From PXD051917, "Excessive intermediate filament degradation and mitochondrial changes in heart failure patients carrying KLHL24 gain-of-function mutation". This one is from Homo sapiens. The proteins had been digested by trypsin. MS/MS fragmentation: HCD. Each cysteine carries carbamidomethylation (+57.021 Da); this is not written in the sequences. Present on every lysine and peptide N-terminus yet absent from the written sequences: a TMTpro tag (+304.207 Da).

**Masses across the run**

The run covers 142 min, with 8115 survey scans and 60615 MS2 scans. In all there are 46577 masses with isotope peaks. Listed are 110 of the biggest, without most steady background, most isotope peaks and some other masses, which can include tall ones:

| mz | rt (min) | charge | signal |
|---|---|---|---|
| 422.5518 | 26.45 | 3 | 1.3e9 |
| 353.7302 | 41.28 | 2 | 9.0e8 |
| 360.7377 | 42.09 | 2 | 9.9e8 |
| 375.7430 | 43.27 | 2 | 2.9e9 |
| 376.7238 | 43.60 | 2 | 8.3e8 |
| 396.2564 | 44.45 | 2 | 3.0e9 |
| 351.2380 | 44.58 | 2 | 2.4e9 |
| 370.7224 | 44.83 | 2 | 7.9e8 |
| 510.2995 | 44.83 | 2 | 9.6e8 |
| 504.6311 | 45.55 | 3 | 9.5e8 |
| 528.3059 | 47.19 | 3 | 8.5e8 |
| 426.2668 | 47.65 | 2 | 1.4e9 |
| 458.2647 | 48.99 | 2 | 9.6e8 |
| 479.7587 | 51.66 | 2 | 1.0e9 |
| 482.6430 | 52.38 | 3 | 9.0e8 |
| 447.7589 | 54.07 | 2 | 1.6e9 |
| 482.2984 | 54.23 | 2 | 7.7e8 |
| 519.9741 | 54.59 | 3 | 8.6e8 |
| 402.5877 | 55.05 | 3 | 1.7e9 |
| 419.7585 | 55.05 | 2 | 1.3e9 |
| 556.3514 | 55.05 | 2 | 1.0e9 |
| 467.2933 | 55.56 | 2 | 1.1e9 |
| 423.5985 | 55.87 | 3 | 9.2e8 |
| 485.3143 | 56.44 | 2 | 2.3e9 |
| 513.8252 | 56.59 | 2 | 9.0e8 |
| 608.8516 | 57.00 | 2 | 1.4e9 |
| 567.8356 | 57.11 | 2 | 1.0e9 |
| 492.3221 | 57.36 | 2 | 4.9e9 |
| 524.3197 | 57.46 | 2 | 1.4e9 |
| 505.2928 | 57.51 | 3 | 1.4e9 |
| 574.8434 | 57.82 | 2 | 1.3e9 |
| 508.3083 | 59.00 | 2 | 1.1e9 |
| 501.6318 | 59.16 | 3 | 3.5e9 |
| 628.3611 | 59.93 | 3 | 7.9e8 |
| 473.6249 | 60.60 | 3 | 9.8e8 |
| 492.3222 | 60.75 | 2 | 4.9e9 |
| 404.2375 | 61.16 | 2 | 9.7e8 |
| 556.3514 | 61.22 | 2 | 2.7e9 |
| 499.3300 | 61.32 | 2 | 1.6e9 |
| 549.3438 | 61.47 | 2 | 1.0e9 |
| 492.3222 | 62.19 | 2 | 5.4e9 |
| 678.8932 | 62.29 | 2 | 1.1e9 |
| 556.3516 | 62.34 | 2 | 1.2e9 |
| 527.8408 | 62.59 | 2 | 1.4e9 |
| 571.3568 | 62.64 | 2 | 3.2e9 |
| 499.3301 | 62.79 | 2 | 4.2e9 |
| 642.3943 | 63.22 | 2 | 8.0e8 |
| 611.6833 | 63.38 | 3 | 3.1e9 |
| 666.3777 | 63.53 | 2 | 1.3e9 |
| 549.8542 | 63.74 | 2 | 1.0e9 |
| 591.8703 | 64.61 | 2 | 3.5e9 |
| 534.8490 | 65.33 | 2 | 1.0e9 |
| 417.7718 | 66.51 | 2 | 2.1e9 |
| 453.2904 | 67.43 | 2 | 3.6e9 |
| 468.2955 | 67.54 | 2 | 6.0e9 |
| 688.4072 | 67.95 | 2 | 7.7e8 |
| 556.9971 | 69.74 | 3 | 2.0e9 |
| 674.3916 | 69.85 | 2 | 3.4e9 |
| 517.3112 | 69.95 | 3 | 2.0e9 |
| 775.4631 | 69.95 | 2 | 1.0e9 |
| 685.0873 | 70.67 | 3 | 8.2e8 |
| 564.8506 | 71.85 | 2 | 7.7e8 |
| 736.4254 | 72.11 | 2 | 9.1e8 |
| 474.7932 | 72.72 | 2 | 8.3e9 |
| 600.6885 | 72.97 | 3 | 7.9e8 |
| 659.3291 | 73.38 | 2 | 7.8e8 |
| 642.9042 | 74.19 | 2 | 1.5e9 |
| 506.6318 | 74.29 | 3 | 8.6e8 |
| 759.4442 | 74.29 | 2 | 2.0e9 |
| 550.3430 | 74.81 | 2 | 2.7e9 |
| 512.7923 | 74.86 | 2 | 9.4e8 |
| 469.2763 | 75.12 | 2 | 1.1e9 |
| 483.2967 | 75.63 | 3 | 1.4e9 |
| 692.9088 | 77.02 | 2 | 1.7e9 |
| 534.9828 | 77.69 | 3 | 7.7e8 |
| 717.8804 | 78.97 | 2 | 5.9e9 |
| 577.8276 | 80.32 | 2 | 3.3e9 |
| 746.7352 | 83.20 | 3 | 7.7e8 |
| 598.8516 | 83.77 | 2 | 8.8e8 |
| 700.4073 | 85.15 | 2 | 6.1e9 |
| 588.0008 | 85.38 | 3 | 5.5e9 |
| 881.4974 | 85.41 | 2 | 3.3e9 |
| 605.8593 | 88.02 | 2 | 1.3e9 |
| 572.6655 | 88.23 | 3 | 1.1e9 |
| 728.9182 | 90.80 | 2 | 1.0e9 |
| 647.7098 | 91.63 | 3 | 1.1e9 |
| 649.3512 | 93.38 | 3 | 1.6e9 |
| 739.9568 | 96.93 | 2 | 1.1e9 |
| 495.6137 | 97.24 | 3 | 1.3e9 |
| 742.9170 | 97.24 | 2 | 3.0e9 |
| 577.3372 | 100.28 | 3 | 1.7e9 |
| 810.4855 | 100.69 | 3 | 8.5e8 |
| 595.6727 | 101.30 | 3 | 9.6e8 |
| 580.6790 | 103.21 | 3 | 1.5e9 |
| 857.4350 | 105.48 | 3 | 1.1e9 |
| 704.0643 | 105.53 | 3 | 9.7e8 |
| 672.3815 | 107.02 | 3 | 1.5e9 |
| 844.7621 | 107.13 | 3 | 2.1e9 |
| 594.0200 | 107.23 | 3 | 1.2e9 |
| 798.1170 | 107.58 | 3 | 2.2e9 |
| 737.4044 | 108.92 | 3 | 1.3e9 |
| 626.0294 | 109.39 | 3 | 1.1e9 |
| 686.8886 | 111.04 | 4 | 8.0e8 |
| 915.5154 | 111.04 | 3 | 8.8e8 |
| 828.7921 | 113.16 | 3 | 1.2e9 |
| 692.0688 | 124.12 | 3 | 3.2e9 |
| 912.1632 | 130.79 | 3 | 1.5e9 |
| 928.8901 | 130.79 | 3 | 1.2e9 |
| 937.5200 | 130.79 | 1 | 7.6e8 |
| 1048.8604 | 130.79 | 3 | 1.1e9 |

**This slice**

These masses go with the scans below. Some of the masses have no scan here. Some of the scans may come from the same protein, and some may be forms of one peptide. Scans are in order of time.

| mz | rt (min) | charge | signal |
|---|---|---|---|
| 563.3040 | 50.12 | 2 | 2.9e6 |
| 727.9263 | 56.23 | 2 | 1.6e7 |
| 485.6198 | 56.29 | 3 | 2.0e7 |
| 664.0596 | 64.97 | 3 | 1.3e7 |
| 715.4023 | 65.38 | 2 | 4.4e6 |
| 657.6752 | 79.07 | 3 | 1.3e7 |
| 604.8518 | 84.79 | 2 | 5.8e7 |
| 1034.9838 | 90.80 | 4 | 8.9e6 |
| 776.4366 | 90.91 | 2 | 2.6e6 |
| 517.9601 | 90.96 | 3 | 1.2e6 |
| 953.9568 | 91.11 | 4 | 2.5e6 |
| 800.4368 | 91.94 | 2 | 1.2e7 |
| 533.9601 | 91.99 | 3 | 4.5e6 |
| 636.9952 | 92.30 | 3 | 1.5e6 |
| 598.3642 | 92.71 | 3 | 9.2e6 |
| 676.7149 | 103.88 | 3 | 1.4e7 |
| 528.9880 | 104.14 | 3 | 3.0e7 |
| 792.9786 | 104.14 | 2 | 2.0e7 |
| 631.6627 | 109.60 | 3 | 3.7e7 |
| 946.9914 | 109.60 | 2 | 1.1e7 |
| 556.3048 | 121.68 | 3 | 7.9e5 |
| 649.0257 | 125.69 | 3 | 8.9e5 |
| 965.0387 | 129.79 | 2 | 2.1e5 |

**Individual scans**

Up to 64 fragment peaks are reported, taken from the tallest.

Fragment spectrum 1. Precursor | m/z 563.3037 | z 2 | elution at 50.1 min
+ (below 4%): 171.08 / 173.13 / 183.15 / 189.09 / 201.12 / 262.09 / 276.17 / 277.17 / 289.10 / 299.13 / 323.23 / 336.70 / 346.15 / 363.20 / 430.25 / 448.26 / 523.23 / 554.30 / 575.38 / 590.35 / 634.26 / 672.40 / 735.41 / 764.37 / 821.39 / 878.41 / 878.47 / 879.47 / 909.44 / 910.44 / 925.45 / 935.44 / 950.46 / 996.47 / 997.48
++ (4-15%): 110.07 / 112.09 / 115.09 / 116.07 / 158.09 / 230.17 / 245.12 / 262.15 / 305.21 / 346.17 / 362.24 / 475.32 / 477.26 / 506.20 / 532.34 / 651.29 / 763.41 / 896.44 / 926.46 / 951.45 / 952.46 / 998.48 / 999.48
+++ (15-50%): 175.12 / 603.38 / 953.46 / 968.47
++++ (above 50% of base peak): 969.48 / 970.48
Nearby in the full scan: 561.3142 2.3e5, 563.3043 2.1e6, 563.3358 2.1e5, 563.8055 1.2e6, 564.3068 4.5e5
Peak assignments: y1 +R at 175.12, y2 +S at 262.15, y3 +T at 363.20, y4 +C at 523.23, y6 +GA at 651.29, y7 +L at 764.37, b1 +G at 362.24, b2 +L at 475.32, b3 +G at 532.34, b4 +A at 603.38, b5 +C at 763.41, y1-17 at 158.09, y2-17 at 245.12, y3-17 at 346.17, y4-17 at 506.20, y6-17 at 634.26, a4 at 575.38, a5 at 735.41, precursor-18^2 at 554.30, internal GAC at 289.10, R-17 immonium at 112.09, whole tag at 305.21
ID: GLGACTSR [confident, 99%]
From: NIF3-like protein 1 (NIF3L1, Q9GZT8)

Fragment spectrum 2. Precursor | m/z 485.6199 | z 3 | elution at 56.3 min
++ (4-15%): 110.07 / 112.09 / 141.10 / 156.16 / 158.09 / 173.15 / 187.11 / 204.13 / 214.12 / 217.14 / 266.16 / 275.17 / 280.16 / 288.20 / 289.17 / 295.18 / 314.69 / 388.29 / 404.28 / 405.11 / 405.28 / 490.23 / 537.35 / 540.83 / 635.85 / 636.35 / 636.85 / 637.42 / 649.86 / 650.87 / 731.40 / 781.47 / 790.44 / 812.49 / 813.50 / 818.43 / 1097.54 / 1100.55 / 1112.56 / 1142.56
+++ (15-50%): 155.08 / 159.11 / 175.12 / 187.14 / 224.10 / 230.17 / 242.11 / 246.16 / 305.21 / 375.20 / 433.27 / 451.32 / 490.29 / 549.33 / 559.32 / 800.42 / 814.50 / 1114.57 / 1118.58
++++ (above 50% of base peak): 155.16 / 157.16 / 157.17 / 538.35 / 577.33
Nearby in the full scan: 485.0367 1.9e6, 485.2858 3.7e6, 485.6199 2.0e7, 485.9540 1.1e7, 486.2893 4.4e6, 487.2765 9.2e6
Peak assignments: y1 +K at 451.32, y2 +S at 538.35, y3 +V at 637.42, y5 +GS at 781.47, b1 +Q at 433.27, b2 +G at 490.29, b3 +S at 577.33, b5 +PG at 731.40, b6 +S at 818.43, b3-18 at 559.32, b6-18 at 800.42, a1 at 405.28, a3 at 549.33, a6 at 790.44, internal GSP-18 at 224.10, internal GSP at 242.11, whole tag at 305.21
ID: QGSPGSVSK [confident, 99%]
From: Insulin-like growth factor 2 mRNA-binding protein 3 (IGF2BP3, O00425)

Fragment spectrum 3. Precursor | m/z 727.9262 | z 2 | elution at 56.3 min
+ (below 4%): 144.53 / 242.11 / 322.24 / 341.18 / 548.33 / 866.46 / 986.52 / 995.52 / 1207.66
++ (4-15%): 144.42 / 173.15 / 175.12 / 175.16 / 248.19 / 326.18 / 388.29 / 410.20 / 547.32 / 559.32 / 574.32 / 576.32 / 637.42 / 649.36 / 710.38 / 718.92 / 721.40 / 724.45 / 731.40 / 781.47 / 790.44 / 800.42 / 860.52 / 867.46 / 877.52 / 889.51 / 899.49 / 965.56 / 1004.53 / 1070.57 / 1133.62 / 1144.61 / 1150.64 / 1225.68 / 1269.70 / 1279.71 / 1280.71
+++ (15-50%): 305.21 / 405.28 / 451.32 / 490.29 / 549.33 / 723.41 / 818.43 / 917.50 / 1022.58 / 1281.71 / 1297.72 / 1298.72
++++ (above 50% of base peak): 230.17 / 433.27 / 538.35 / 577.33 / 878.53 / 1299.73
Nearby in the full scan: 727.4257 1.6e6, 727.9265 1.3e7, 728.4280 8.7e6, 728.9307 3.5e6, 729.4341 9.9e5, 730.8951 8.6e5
The same neutral mass as scan 2, at another charge and at about the same time. Shared peaks include scan 2's b2, b3, b5, b6, y1, y2, y3 and y5.
Peak assignments: y1 +K at 451.32, y2 +S at 538.35, y3 +V at 637.42, y4 +S at 724.45, y5 +G at 781.47, y6 +P at 878.53, y7 +S at 965.56, y8 +G at 1022.58, b1 +Q at 433.27, b2 +G at 490.29, b3 +S at 577.33, b5 +PG at 731.40, b6 +S at 818.43, b7 +V at 917.50, b8 +S at 1004.53, y6-18 at 860.52, b3-18 at 559.32, b6-18 at 800.42, b7-18 at 899.49, b8-18 at 986.52, a1 at 405.28, a3 at 549.33, a6 at 790.44, a7 at 889.51, precursor-18^2 at 718.92, internal GSP at 242.11, internal PGSV at 341.18, whole tag at 305.21
ID: QGSPGSVSK [confident, 99%]
From: Insulin-like growth factor 2 mRNA-binding protein 3 (IGF2BP3, O00425)

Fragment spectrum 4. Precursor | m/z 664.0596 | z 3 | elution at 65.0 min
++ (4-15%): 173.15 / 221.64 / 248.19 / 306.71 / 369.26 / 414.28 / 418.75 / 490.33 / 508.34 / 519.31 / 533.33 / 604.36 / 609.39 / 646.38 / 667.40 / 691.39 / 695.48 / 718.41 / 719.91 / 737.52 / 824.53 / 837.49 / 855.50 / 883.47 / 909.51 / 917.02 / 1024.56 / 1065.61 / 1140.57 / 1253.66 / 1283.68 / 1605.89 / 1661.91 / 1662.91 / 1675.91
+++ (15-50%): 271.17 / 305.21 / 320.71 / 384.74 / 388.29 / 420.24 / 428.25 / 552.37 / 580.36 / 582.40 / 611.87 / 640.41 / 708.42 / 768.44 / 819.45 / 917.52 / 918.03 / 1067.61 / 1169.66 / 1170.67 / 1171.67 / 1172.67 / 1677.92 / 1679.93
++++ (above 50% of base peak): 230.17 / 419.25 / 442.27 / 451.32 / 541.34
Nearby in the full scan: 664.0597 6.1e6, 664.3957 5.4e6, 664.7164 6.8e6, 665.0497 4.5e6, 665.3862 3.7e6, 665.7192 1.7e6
Peak assignments: y1 +K at 451.32, y2 +T at 552.37, y3 +D at 667.40, y4 +T at 768.44, y5 +D at 883.47, y7 +EQ at 1140.57, y8 +I at 1253.66, b1 +K at 737.52, b1^2 at 369.26, b3^2 +IE at 490.33, b5^2 +QD at 611.87, b7^2 +TD at 719.91, whole tag at 305.21
ID: KIEQDTDTK [confident, 99%]
From: Insulin-like growth factor 2 mRNA-binding protein 3 (IGF2BP3, O00425)
Likely co-fragmented peptide: DLANTGK/2 at m/z 663.90, with y2 at 508.34, b2 at 533.33, b3 at 604.36, y3 at 609.39, b4 at 718.41, b5 at 819.45

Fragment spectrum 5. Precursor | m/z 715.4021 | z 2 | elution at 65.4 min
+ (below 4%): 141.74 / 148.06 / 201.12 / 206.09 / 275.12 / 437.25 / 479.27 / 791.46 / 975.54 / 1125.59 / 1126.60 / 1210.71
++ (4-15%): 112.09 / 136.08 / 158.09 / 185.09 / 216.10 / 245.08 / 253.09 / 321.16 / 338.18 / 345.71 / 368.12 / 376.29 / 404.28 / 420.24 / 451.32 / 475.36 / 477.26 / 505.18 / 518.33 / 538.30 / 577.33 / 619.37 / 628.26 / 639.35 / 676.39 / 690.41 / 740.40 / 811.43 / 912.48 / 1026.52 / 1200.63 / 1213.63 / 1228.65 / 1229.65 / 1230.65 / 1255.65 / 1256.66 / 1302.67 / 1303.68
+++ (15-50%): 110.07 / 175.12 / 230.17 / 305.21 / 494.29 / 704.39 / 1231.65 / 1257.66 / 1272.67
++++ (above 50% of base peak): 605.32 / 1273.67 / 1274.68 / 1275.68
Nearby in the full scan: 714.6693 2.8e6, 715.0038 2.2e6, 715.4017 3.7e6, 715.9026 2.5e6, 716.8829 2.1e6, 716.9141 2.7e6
Peak assignments: y1 +R at 175.12, y2 +Y at 338.18, y3 +V at 437.25, y4 +T at 538.30, y5 +T at 639.35, y6 +T at 740.40, y7 +A at 811.43, y8 +T at 912.48, y9 +N at 1026.52, b1 +V at 404.28, b2 +N at 518.33, b3 +T at 619.37, b4 +A at 690.41, b5 +T at 791.46, y1-17 at 158.09, y2-17 at 321.16, b7-18 at 975.54, a1 at 376.29, R-17 immonium at 112.09, Y immonium at 136.08, whole tag at 305.21
ID: VNTATTTVYR [confident, 99%]
From: Threonine--tRNA ligase 2, cytoplasmic (TARS3, A2RTX5)

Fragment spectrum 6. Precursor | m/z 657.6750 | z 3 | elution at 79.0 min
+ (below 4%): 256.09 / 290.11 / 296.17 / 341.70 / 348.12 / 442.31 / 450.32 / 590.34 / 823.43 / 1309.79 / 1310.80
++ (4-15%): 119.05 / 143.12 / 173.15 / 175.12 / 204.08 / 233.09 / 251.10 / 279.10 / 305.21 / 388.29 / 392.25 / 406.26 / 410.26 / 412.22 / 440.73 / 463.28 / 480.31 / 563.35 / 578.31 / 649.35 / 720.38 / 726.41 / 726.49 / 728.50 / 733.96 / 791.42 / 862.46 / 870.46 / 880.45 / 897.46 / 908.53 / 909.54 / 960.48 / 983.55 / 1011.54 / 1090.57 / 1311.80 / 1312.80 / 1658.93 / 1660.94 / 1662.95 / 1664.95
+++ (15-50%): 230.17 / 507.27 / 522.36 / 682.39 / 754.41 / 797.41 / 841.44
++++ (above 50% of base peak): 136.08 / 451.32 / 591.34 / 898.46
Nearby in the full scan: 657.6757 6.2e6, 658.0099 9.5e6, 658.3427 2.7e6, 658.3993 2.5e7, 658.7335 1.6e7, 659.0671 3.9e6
Peak assignments: y1 +K at 451.32, y2 +A at 522.36, y3 +C at 682.39, y3^2 at 341.70, y4 +D at 797.41, y5 +Y at 960.48, b1 +T at 406.26, b2 +G at 463.28, b3 +Q at 591.34, b4 +Y at 754.41, b5 +S at 841.44, b6 +G at 898.46, b7 +I at 1011.54, b5-18 at 823.43, b6-18 at 880.45, a3 at 563.35, a4 at 726.41, a6 at 870.46, a7 at 983.55, internal YS-18 at 233.09, internal YS at 251.10, internal YD at 279.10, Y immonium at 136.08, whole tag at 305.21
ID: TGQYSGIYDCAK [confident, 99%]
From: Mitochondrial adenyl nucleotide antiporter SLC25A24 (SLC25A24, Q6NUK1)

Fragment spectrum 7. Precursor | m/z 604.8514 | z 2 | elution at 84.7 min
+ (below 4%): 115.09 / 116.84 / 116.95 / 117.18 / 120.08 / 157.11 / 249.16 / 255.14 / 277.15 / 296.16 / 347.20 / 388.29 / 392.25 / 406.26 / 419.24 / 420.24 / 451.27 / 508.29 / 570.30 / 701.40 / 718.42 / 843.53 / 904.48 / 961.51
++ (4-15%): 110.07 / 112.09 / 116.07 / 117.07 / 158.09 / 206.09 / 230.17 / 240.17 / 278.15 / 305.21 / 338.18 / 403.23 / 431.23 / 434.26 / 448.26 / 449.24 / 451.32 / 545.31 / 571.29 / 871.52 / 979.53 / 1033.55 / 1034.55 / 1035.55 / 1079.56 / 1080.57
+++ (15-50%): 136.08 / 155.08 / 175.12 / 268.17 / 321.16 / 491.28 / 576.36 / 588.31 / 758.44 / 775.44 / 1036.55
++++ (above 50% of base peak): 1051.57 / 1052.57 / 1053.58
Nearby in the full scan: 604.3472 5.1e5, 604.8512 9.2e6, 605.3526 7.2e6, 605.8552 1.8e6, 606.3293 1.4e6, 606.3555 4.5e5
Peak assignments: y1 +R at 175.12, y2 +Y at 338.18, y3 +L at 451.27, y4 +G at 508.29, y6 +IP at 718.42, y7 +G at 775.44, b1 +E at 434.26, b2 +G at 491.28, b5 +IPG at 758.44, b6 +L at 871.52, y1-18 at 157.11, y1-17 at 158.09, y2-17 at 321.16, y5-17 at 588.31, a1 at 406.26, a3 at 576.36, a6 at 843.53, internal GIP at 268.17, internal PGLY at 431.23, R-17 immonium at 112.09, Y immonium at 136.08, whole tag at 305.21
ID: EGIPGLYR [confident, 99%]
From: Mitochondrial adenyl nucleotide antiporter SLC25A24 (SLC25A24, Q6NUK1)

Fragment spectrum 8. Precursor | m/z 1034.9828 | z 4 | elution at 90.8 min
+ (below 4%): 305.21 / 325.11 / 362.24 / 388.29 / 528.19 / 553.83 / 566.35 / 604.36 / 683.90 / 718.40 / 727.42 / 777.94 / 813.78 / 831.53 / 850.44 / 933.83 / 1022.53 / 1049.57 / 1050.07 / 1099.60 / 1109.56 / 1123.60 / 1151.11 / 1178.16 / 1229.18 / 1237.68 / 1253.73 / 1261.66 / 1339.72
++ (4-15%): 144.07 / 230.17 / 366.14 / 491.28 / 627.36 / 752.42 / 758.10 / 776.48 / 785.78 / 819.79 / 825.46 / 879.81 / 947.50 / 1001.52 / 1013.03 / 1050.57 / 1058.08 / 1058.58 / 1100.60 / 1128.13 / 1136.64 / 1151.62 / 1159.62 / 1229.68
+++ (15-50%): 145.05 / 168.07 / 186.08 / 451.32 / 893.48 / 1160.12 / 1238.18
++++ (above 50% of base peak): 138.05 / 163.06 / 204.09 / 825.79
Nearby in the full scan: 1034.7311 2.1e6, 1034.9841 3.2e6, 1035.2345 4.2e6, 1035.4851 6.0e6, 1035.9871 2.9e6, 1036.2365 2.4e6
Peak assignments: y1 +K at 451.32, y2 +D at 566.35, y4 +PI at 776.48, y7^2 +SSR at 553.83, y8^2 +F at 627.36, y9^2 +I at 683.90, y10^2 +S at 727.42, y11^2 +T at 777.94, b1 +G at 362.24, b2 +E at 491.28, b3 +L at 604.36, b4 +N at 718.40, HexNAc fragment oxonium at 138.05, HexNAc fragment oxonium at 144.07, HexNAc-2H2O oxonium at 168.07, HexNAc-H2O oxonium at 186.08, HexNAc oxonium at 204.09, HexHexNAc oxonium at 366.14, Hex2HexNAc oxonium at 528.19, Y0^3 at 758.10, Y1^3 at 825.79, Y2^3 at 893.48, Y4^3 at 1001.52, Y0^2 at 1136.64, Y1^2 at 1238.18, Y2^2 at 1339.72, whole tag at 305.21
ID: GELN(HexNAc2Hex9)TSIFSSRPIDK [probable, 90%]
From: Prenylcysteine oxidase 1 (PCYOX1, Q9UHG3)

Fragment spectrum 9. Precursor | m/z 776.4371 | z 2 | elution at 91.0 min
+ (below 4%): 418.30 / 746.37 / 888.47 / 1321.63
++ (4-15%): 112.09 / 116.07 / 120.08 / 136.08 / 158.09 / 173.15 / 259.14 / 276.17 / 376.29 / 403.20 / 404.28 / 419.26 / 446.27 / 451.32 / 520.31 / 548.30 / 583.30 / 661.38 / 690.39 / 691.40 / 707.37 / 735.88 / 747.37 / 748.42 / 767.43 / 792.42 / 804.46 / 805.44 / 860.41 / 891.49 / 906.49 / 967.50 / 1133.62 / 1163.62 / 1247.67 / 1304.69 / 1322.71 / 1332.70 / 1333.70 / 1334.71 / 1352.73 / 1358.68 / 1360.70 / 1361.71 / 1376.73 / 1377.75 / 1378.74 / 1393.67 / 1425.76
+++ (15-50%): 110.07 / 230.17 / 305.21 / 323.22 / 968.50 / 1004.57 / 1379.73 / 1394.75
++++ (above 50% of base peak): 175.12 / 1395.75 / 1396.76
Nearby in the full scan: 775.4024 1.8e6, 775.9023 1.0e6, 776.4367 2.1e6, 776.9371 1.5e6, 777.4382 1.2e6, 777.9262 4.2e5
Peak assignments: y1 +R at 175.12, y2 +T at 276.17, y4 +GL at 446.27, y8 at 804.46, y9 +S at 891.49, y10 +L at 1004.57, y11 +E at 1133.62, b1 +N at 419.26, b2 +E at 548.30, b3 +L at 661.38, b4 +S at 748.42, b5 +G at 805.44, b6 +T at 906.49, b9 +LSG at 1163.62, b11 +LT at 1377.75, y1-17 at 158.09, y2-17 at 259.14, b6-18 at 888.47, a2 at 520.31, precursor-18^2 at 767.43, R-17 immonium at 112.09, whole tag at 305.21
ID: NELSGTLSGLTR [confident, 99%]
From: Threonine--tRNA ligase 2, cytoplasmic (TARS3, A2RTX5)
Likely co-fragmented peptide: YDYNPSFAIR/2 at m/z 775.40, with b2 at 583.30, y6 at 690.39, b3 at 746.37, b4 at 860.41, y8 at 967.50

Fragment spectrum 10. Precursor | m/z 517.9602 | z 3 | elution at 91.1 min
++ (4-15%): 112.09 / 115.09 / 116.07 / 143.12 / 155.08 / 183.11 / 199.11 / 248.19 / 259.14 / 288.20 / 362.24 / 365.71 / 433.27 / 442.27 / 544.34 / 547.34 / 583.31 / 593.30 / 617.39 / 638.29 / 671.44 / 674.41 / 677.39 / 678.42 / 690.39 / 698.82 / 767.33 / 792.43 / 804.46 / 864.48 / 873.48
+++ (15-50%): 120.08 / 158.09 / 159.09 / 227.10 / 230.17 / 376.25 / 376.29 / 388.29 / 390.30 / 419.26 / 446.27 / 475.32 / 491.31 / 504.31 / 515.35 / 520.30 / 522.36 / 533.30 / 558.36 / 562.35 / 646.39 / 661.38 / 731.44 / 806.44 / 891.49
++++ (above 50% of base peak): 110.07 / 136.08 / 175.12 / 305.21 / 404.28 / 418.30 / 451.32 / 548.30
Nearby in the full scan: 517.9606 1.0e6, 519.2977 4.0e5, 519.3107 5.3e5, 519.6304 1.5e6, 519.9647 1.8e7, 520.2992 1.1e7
The same neutral mass as scan 9, in a different charge state and at about the same time. Shared peaks include scan 9's b1, b2, b3, y1, y4, y8 and y9.
Peak assignments: y1 +R at 175.12, y4 +GLT at 446.27, y5 +S at 533.30, y6 +L at 646.39, y8 +GT at 804.46, y9 +S at 891.49, b1 +N at 419.26, b2 +E at 548.30, b3 +L at 661.38, y1-17 at 158.09, y2-17 at 259.14, y7-17^2 at 365.71, y9-18 at 873.48, a2 at 520.30, R-17 immonium at 112.09, whole tag at 305.21
ID: NELSGTLSGLTR [confident, 99%]
From: Threonine--tRNA ligase 2, cytoplasmic (TARS3, A2RTX5)

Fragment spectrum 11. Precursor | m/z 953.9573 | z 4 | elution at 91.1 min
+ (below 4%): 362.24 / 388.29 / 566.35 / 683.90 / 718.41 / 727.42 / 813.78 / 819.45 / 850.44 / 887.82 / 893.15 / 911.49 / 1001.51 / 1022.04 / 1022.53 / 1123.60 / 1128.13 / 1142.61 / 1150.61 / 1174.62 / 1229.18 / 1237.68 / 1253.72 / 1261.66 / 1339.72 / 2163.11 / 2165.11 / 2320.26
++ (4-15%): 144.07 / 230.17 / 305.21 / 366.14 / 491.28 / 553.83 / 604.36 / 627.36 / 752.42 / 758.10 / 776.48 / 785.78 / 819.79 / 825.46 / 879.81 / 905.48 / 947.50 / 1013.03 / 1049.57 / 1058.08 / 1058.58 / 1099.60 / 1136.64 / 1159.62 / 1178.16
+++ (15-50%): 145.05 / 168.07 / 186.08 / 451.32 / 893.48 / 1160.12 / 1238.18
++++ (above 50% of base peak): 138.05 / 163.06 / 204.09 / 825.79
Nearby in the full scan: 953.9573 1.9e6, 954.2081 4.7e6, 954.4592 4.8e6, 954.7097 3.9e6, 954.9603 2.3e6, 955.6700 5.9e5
Peak assignments: y1 +K at 451.32, y2 +D at 566.35, y4 +PI at 776.48, y7^2 +SSR at 553.83, y8 +F at 1253.72, y8^2 at 627.36, y9^2 +I at 683.90, y10^2 +S at 727.42, b1 +G at 362.24, b2 +E at 491.28, b3 +L at 604.36, b4 +N at 718.41, b5 +T at 819.45, b14^2 at 911.49, HexNAc fragment oxonium at 138.05, HexNAc fragment oxonium at 144.07, HexNAc-2H2O oxonium at 168.07, HexNAc-H2O oxonium at 186.08, HexNAc oxonium at 204.09, HexHexNAc oxonium at 366.14, Y0^3 at 758.10, Y1^3 at 825.79, Y2^3 at 893.48, Y4^3 at 1001.51, Y0^2 at 1136.64, Y1^2 at 1238.18, Y2^2 at 1339.72, whole tag at 305.21
ID: GELN(HexNAc2Hex7)TSIFSSRPIDK [probable, 90%]
From: Prenylcysteine oxidase 1 (PCYOX1, Q9UHG3)

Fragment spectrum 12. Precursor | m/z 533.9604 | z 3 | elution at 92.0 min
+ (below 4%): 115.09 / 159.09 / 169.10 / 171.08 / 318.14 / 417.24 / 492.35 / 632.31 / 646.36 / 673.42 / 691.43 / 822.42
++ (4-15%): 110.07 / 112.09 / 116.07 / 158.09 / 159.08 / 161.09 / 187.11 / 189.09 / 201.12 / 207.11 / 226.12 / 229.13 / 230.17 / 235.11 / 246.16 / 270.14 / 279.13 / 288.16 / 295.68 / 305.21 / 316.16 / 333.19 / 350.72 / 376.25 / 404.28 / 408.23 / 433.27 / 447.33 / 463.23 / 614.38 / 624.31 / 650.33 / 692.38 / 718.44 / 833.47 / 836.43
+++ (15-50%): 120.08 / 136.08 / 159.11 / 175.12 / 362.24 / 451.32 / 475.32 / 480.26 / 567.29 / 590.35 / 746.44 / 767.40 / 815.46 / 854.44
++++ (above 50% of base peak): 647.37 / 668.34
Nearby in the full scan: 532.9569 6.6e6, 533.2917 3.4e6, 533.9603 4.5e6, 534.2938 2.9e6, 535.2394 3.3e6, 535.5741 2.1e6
Peak assignments: y1 +R at 175.12, y2 +A at 246.16, y3 +S at 333.19, y4 +F at 480.26, y5 +S at 567.29, y6 +T at 668.34, y7 +V at 767.40, y8 +S at 854.44, b1 +G at 362.24, b2 +I at 475.32, b3 +D at 590.35, b4 +G at 647.37, b5 +V at 746.44, b6 +S at 833.47, y1-17 at 158.09, y2-17 at 229.13, y3-17 at 316.16, y4-17 at 463.23, y6-18 at 650.33, y8-18 at 836.43, b6-18 at 815.46, a2 at 447.33, a5 at 718.44, internal SA at 159.08, internal VS-28 at 159.11, internal TS-28 at 161.09, internal VS-18 at 169.10, internal TS-18 at 171.08, internal VS at 187.11, internal TS at 189.09, internal VT at 201.12, internal SF-28 at 207.11, internal SF at 235.11, internal SVT-18 at 270.14, internal SVT at 288.16, R-17 immonium at 112.09, F immonium at 120.08, whole tag at 305.21
ID: GIDGVSVTSFSAR [confident, 99%]
From: NIF3-like protein 1 (NIF3L1, Q9GZT8)

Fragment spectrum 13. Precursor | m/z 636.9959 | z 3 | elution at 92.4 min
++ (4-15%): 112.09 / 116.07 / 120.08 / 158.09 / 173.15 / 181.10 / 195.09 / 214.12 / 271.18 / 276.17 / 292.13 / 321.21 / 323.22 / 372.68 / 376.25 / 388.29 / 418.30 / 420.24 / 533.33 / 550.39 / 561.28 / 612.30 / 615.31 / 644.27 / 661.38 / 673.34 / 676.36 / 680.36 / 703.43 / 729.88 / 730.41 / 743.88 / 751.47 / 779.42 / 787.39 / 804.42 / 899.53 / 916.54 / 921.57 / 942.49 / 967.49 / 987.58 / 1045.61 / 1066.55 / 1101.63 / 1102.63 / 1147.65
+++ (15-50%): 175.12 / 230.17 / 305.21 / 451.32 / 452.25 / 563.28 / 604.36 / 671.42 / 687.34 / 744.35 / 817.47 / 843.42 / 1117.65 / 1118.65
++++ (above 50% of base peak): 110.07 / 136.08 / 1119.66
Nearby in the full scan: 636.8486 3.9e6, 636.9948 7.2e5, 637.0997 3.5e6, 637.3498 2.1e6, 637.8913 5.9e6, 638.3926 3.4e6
Peak assignments: y1 +R at 175.12, y2 +T at 276.17, y5 +GTE at 563.28, y6 +I at 676.36, y7 +Q at 804.42, y8 +Y at 967.49, y9 +V at 1066.55, b1 +M(ox) at 452.25, b2 +Y at 615.31, b3 +E at 744.35, b4 +V at 843.42, b5 +V at 942.49, y1-17 at 158.09, y7-17 at 787.39, b3-64 at 680.36, b4-64 at 779.42, R-17 immonium at 112.09, Y immonium at 136.08, whole tag at 305.21
ID: M(ox)YEVVYQIGTETR [confident, 99%]
From: Prenylcysteine oxidase 1 (PCYOX1, Q9UHG3)
Likely co-fragmented peptide: ALDVNVALR/2 at m/z 637.89, with b3 at 604.36, y6 at 671.42, b4 at 703.43, b5 at 817.47, y8 at 899.53, b6 at 916.54, b7 at 987.58

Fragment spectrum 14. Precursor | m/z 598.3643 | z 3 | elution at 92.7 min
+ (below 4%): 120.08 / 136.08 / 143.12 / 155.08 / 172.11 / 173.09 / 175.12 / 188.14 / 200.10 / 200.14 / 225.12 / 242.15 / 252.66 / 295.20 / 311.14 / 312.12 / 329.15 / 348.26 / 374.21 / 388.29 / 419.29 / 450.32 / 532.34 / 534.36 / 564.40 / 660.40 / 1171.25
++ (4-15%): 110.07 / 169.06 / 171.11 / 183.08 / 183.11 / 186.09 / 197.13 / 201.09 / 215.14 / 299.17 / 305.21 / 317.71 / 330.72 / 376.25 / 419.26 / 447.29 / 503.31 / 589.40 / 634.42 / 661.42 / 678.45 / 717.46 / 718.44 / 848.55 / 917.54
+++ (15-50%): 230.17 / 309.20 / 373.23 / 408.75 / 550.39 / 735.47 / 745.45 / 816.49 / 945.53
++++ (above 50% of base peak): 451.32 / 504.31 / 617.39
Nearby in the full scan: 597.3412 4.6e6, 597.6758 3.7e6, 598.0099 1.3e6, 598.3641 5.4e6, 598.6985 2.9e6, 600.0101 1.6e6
Peak assignments: y1 +K at 451.32, y2 +V at 550.39, y3 +Q at 678.45, y4 +G at 735.47, y5 +I at 848.55, b1 +A at 376.25, b2 +A at 447.29, b3 +G at 504.31, b4 +L at 617.39, b5 +Q at 745.45, b6 +A at 816.49, b7 +E at 945.53, y3-17 at 661.42, y4-18 at 717.46, y4-17 at 718.44, a1 at 348.26, a2 at 419.29, a4 at 589.40, a7 at 917.54, internal GL-28 at 143.12, internal GL at 171.11, internal QA-28 at 172.11, internal AE-28 at 173.09, internal AE-18 at 183.08, internal GQ at 186.09, internal QA at 200.10, internal AE at 201.09, internal LQ at 242.15, internal GLQ at 299.17, internal QAE-18 at 311.14, internal QAE at 329.15, whole tag at 305.21
ID: AAGLQAEIGQVK [confident, 99%]
From: ELKS/Rab6-interacting/CAST family member 1 (ERC1, Q8IUD2)

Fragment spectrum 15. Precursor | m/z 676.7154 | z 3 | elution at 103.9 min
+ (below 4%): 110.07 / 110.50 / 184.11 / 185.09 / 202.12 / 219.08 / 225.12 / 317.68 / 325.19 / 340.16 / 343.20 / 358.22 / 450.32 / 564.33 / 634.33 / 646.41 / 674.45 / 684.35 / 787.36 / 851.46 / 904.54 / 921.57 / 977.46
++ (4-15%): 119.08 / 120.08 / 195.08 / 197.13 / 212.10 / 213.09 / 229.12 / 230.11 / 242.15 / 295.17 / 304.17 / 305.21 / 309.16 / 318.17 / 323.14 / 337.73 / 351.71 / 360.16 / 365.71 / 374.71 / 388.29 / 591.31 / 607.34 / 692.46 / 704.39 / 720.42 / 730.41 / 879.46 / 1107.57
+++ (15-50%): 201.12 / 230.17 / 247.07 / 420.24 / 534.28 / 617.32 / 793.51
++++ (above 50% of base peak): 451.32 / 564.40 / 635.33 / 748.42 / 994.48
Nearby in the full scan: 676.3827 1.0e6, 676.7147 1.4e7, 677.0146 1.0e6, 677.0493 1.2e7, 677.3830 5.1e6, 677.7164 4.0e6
Peak assignments: y1 +K at 451.32, y2 +L at 564.40, y3 +Q at 692.46, y4 +T at 793.51, y5 +Q at 921.57, b1 +D at 420.24, b2 +N at 534.28, b3 +T at 635.33, b4 +I at 748.42, b5 +M at 879.46, b6 +D at 994.48, b7 +L at 1107.57, y3-18 at 674.45, y5-17 at 904.54, b3-18 at 617.32, b4-18 at 730.41, b6-17 at 977.46, a3 at 607.34, a4 at 720.42, a5 at 851.46, internal DL-28 at 201.12, internal QT-28 at 202.12, internal QT-18 at 212.10, internal MD-28 at 219.08, internal DL at 229.12, internal QT at 230.11, internal LQ at 242.15, internal MD at 247.07, internal LQT-18 at 325.19, internal LQT at 343.20, internal IMD at 360.16, whole tag at 305.21
ID: DNTIMDLQTQLK [confident, 99%]
From: ELKS/Rab6-interacting/CAST family member 1 (ERC1, Q8IUD2)

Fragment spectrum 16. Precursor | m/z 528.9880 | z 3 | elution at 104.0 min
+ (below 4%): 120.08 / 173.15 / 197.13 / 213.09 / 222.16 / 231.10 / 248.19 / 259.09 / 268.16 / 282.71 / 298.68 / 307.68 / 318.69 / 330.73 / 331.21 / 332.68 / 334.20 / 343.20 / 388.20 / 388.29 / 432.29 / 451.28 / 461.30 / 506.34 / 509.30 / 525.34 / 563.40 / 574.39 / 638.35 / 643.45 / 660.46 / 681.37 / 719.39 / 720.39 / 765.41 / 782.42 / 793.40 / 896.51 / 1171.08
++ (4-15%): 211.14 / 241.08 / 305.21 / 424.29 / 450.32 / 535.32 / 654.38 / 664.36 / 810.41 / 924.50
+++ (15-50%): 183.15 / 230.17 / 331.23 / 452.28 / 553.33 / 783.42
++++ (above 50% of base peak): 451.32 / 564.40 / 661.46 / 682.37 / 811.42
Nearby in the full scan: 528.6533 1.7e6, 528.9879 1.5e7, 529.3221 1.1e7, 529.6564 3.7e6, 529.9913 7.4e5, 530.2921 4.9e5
Peak assignments: y1 +K at 451.32, y2 +L at 564.40, y2^2 at 282.71, y3 +P at 661.46, y3^2 at 331.23, b1 +F at 452.28, b2 +T at 553.33, b3 +E at 682.37, b4 +E at 811.42, b5 +I at 924.50, y3-18 at 643.45, b2-18 at 535.32, b3-18 at 664.36, b4-18 at 793.40, a1 at 424.29, a2 at 525.34, a3 at 654.38, a4 at 783.42, a5 at 896.51, internal IP-28 at 183.15, internal IP at 211.14, internal TE-18 at 213.09, internal TE at 231.10, internal EE-18 at 241.08, internal EE at 259.09, F immonium at 120.08, whole tag at 305.21
ID: FTEEIPLK [confident, 99%]
From: Insulin-like growth factor 2 mRNA-binding protein 3 (IGF2BP3, O00425)

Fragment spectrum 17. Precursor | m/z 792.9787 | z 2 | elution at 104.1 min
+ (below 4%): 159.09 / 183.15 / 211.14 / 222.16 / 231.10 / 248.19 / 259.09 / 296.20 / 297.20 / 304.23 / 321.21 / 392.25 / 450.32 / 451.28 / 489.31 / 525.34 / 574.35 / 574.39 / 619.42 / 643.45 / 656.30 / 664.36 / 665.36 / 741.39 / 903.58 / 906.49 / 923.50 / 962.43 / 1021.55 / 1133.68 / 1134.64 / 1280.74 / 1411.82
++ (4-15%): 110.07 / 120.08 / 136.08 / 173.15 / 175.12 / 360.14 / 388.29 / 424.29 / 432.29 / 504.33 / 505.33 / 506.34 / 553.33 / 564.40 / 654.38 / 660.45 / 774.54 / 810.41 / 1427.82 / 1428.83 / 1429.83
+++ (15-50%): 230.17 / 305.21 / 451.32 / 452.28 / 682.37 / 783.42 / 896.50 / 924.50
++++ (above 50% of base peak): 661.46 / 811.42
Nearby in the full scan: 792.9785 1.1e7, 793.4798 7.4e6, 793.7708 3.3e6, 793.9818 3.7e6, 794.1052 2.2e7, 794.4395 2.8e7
The same neutral mass as scan 16, in a different charge state and at about the same time. The peaks in common include scan 16's b1, b2, b3, b4, b5, y1, y2 and y3.
Peak assignments: y1 +K at 451.32, y2 +L at 564.40, y3 +P at 661.46, y4 +I at 774.54, y5 +E at 903.58, y7 +TE at 1133.68, b1 +F at 452.28, b2 +T at 553.33, b3 +E at 682.37, b4 +E at 811.42, b5 +I at 924.50, b6 +P at 1021.55, b7 +L at 1134.64, y3-18 at 643.45, b3-18 at 664.36, b5-18 at 906.49, a1 at 424.29, a2 at 525.34, a3 at 654.38, a4 at 783.42, a5 at 896.50, internal IP-28 at 183.15, internal IP at 211.14, internal TE at 231.10, internal EE at 259.09, internal TEE at 360.14, F immonium at 120.08, whole tag at 305.21
ID: FTEEIPLK [confident, 99%]
From: Insulin-like growth factor 2 mRNA-binding protein 3 (IGF2BP3, O00425)

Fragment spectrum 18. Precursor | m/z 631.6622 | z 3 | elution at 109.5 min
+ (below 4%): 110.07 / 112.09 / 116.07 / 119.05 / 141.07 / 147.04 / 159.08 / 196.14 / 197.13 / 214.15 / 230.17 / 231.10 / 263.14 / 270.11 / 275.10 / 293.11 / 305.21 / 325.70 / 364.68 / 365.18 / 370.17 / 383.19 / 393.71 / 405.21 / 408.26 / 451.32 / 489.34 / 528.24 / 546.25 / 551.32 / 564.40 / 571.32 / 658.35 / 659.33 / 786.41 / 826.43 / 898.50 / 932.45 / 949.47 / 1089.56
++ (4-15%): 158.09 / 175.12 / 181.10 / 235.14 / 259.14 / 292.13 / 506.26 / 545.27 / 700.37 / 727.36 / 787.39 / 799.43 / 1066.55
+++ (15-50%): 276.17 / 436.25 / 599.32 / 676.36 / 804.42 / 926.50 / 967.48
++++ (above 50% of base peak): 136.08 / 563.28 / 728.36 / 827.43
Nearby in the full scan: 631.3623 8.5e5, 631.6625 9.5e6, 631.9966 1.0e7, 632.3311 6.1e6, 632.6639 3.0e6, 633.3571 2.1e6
Against scan 13, the neutral mass is about 16.00 Da lighter. Shared peaks include that scan's y1, y2, y5, y6, y7, y8 and y9. Shifted by that mass: scan 13's b1 to 436.25, b2 to 599.32, b3 to 728.36, b4 to 827.43, b5 to 926.50.
Peak assignments: y1 +R at 175.12, y2 +T at 276.17, y3 +E at 405.21, y4 +T at 506.26, y5 +G at 563.28, y6 +I at 676.36, y7 +Q at 804.42, y8 +Y at 967.48, y9 +V at 1066.55, b1 +M at 436.25, b2 +Y at 599.32, b3 +E at 728.36, b4 +V at 827.43, b5 +V at 926.50, b6 +Y at 1089.56, y1-17 at 158.09, y2-17 at 259.14, y5-18 at 545.27, y5-17 at 546.25, y6-18 at 658.35, y6-17 at 659.33, y7-18 at 786.41, y7-17 at 787.39, y7-18^2 at 393.71, y8-18 at 949.47, a1 at 408.26, a2 at 571.32, a3 at 700.37, a4 at 799.43, a5 at 898.50, internal GT-18 at 141.07, internal GT at 159.08, internal TE at 231.10, internal VY-28 at 235.14, internal VY at 263.14, internal YE-18 at 275.10, internal YQ at 292.13, internal YE at 293.11, R-17 immonium at 112.09, Y immonium at 136.08, whole tag at 305.21
ID: MYEVVYQIGTETR [confident, 99%]
From: Prenylcysteine oxidase 1 (PCYOX1, Q9UHG3)

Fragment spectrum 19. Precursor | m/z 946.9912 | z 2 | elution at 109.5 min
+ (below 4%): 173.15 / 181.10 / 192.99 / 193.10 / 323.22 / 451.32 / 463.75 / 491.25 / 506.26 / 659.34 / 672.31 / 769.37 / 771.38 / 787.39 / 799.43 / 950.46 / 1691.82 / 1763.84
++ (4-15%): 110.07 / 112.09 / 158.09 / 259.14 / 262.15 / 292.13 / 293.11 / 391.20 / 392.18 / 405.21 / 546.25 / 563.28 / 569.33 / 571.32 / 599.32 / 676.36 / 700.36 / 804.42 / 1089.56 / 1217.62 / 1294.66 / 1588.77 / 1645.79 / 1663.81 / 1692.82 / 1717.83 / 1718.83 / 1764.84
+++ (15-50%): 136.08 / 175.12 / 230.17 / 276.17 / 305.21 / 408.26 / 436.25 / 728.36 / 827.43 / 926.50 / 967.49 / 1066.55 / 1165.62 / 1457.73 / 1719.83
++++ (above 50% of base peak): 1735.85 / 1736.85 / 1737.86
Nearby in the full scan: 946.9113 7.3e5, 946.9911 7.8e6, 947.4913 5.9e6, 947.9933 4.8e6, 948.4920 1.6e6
Same neutral mass as scan 18, at another charge and at about the same time. Recurring here: that scan's y2, y3, y4, y5, y6, y7, y8 and y9.
Peak assignments: y1 +R at 175.12, y2 +T at 276.17, y3 +E at 405.21, y4 +T at 506.26, y5 +G at 563.28, y6 +I at 676.36, y7 +Q at 804.42, y8 +Y at 967.49, y9 +V at 1066.55, y10 +V at 1165.62, y11 +E at 1294.66, y12 +Y at 1457.73, b1 +M at 436.25, b2 +Y at 599.32, b3 +E at 728.36, b4 +V at 827.43, b5 +V at 926.50, b6 +Y at 1089.56, b7 +Q at 1217.62, y1-17 at 158.09, y2-17 at 259.14, y5-17 at 546.25, y6-17 at 659.34, y7-17 at 787.39, y8-17 at 950.46, a1 at 408.26, a2 at 571.32, a3 at 700.36, a4 at 799.43, internal YQ at 292.13, internal YE at 293.11, internal VYQ at 391.20, internal YEV at 392.18, internal YEVV at 491.25, R-17 immonium at 112.09, Y immonium at 136.08, whole tag at 305.21
ID: MYEVVYQIGTETR [confident, 99%]
From: Prenylcysteine oxidase 1 (PCYOX1, Q9UHG3)

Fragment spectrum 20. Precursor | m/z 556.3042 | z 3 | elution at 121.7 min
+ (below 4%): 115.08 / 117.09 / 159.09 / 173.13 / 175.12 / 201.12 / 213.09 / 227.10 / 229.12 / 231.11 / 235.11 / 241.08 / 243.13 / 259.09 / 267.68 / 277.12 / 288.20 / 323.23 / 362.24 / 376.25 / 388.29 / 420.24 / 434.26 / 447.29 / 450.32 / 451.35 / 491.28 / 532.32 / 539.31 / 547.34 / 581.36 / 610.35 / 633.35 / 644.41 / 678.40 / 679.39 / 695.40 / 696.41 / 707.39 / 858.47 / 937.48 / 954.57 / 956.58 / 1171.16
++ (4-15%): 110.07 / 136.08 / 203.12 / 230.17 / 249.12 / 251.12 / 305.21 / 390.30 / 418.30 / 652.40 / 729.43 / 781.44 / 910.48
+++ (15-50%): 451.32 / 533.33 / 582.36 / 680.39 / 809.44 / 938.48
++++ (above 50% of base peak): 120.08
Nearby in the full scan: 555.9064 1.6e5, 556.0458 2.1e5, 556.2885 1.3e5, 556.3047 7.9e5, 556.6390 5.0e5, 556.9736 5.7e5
Peak assignments: y1 +K at 451.32, y2 +M at 582.36, y3 +F at 729.43, y4 +E at 858.47, b1 +L at 418.30, b2 +D at 533.33, b3 +F at 680.39, b4 +E at 809.44, b5 +E at 938.48, a1 at 390.30, a3 at 652.40, a4 at 781.44, a5 at 910.48, internal EE-18 at 241.08, internal FE-28 at 249.12, internal EE at 259.09, internal FE at 277.12, F immonium at 120.08, whole tag at 305.21
ID: LDFEEFMK [confident, 99%]
From: Mitochondrial adenyl nucleotide antiporter SLC25A24 (SLC25A24, Q6NUK1)

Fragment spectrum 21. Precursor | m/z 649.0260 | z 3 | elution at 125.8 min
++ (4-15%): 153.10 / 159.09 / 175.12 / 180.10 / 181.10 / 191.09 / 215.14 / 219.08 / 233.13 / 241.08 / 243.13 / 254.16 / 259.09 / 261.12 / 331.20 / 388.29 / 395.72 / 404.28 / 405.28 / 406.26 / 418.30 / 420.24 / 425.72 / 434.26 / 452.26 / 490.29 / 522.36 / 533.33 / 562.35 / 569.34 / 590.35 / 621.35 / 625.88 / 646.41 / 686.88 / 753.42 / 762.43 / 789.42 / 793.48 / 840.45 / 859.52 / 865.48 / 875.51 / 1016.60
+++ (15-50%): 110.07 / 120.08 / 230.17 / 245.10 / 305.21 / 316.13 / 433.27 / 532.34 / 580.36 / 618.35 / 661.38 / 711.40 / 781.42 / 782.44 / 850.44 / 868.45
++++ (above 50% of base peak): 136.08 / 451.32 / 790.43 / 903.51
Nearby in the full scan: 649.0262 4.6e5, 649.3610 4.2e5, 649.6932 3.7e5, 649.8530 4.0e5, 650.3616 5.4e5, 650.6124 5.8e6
Peak assignments: y1 +K at 451.32, y2 +E at 580.36, y3 +M at 711.40, y4 +A at 782.44, b1 +Q at 433.27, b2 +V at 532.34, b3 +E at 661.38, b4 +E at 790.43, b5 +L at 903.51, b6 +L at 1016.60, y2-18 at 562.35, y5-64 at 865.48, a1 at 405.28, a4 at 762.43, a5 at 875.51, whole tag at 305.21
ID: QVEELLM(ox)AMEK [confident, 99%]
From: ELKS/Rab6-interacting/CAST family member 1 (ERC1, Q8IUD2)

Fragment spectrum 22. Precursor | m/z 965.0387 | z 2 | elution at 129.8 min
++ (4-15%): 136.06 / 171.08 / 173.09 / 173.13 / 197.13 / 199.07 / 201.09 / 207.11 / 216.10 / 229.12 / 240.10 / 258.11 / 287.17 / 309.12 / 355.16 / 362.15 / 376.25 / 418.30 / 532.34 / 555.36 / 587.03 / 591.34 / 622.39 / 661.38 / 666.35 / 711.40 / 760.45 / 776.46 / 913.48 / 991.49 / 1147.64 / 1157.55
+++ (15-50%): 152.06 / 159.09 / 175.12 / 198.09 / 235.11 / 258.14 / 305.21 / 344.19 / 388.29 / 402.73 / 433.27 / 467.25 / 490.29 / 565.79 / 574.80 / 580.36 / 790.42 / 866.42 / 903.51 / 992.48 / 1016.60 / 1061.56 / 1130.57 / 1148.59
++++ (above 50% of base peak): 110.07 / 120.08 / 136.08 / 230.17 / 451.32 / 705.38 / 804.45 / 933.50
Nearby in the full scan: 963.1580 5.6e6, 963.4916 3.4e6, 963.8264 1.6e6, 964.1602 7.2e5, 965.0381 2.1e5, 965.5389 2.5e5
Compared with scan 21, this peptide measures about 15.99 Da lighter. The peaks in common include scan 21's b2, b3, b4, b5, b6, y1, y2 and y3.
Peak assignments: y1 +K at 451.32, y2 +E at 580.36, y3 +M at 711.40, y5 +MA at 913.48, b1 +Q at 433.27, b2 +V at 532.34, b3 +E at 661.38, b4 +E at 790.42, b5 +L at 903.51, b6 +L at 1016.60, b7 +M at 1147.64, whole tag at 305.21
ID: QVEELLMAMEK [confident, 99%]
From: ELKS/Rab6-interacting/CAST family member 1 (ERC1, Q8IUD2)

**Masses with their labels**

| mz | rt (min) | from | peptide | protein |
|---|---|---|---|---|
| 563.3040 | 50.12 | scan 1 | GLGACTSR | NIF3L1 |
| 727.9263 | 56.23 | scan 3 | QGSPGSVSK | IGF2BP3 |
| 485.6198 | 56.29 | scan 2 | QGSPGSVSK | IGF2BP3 |
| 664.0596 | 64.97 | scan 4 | KIEQDTDTK | IGF2BP3 |
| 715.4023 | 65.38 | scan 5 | VNTATTTVYR | TARS3 |
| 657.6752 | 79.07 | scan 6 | TGQYSGIYDCAK | SLC25A24 |
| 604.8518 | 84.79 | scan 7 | EGIPGLYR | SLC25A24 |
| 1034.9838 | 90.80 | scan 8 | GELN(HexNAc2Hex9)TSIFSSRPIDK | PCYOX1 |
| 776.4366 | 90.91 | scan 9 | NELSGTLSGLTR | TARS3 |
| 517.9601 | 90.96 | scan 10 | NELSGTLSGLTR | TARS3 |
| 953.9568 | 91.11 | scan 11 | GELN(HexNAc2Hex7)TSIFSSRPIDK | PCYOX1 |
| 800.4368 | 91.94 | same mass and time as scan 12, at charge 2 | GIDGVSVTSFSAR | NIF3L1 |
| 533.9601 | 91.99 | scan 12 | GIDGVSVTSFSAR | NIF3L1 |
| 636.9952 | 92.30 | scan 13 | M(ox)YEVVYQIGTETR | PCYOX1 |
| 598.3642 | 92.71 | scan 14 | AAGLQAEIGQVK | ERC1 |
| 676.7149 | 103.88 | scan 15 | DNTIMDLQTQLK | ERC1 |
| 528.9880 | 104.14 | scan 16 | FTEEIPLK | IGF2BP3 |
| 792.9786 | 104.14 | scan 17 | FTEEIPLK | IGF2BP3 |
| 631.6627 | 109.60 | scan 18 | MYEVVYQIGTETR | PCYOX1 |
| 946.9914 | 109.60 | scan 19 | MYEVVYQIGTETR | PCYOX1 |
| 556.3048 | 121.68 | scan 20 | LDFEEFMK | SLC25A24 |
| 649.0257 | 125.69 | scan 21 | QVEELLM(ox)AMEK | ERC1 |
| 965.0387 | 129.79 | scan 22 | QVEELLMAMEK | ERC1 |

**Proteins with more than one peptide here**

- Scans 1 and 12: 2 peptides of NIF3-like protein 1 (NIF3L1, Q9GZT8). These scans cover residues 144-151 and 188-200 of its 377 residues.
- Scans 2, 3, 4, 16 and 17: 3 peptides of Insulin-like growth factor 2 mRNA-binding protein 3 (IGF2BP3, O00425). These scans cover residues 182-190, 273-280 and 301-309 of its 579 residues.
- Scans 5, 9 and 10: 2 peptides of Threonine--tRNA ligase 2, cytoplasmic (TARS3, A2RTX5). These scans cover residues 323-332 and 522-533 of its 802 residues.
- Scans 6, 7 and 20: 3 peptides of Mitochondrial adenyl nucleotide antiporter SLC25A24 (SLC25A24, Q6NUK1). These scans cover residues 75-82, 321-332 and 438-445 of its 477 residues.
- Scans 8, 11, 13, 18 and 19: 2 peptides of Prenylcysteine oxidase 1 (PCYOX1, Q9UHG3). These scans cover residues 292-304 and 350-364 of its 505 residues.
- Scans 14, 15, 21 and 22: 3 peptides of ELKS/Rab6-interacting/CAST family member 1 (ERC1, Q8IUD2). These scans cover residues 148-159, 461-472 and 873-883 of its 1116 residues.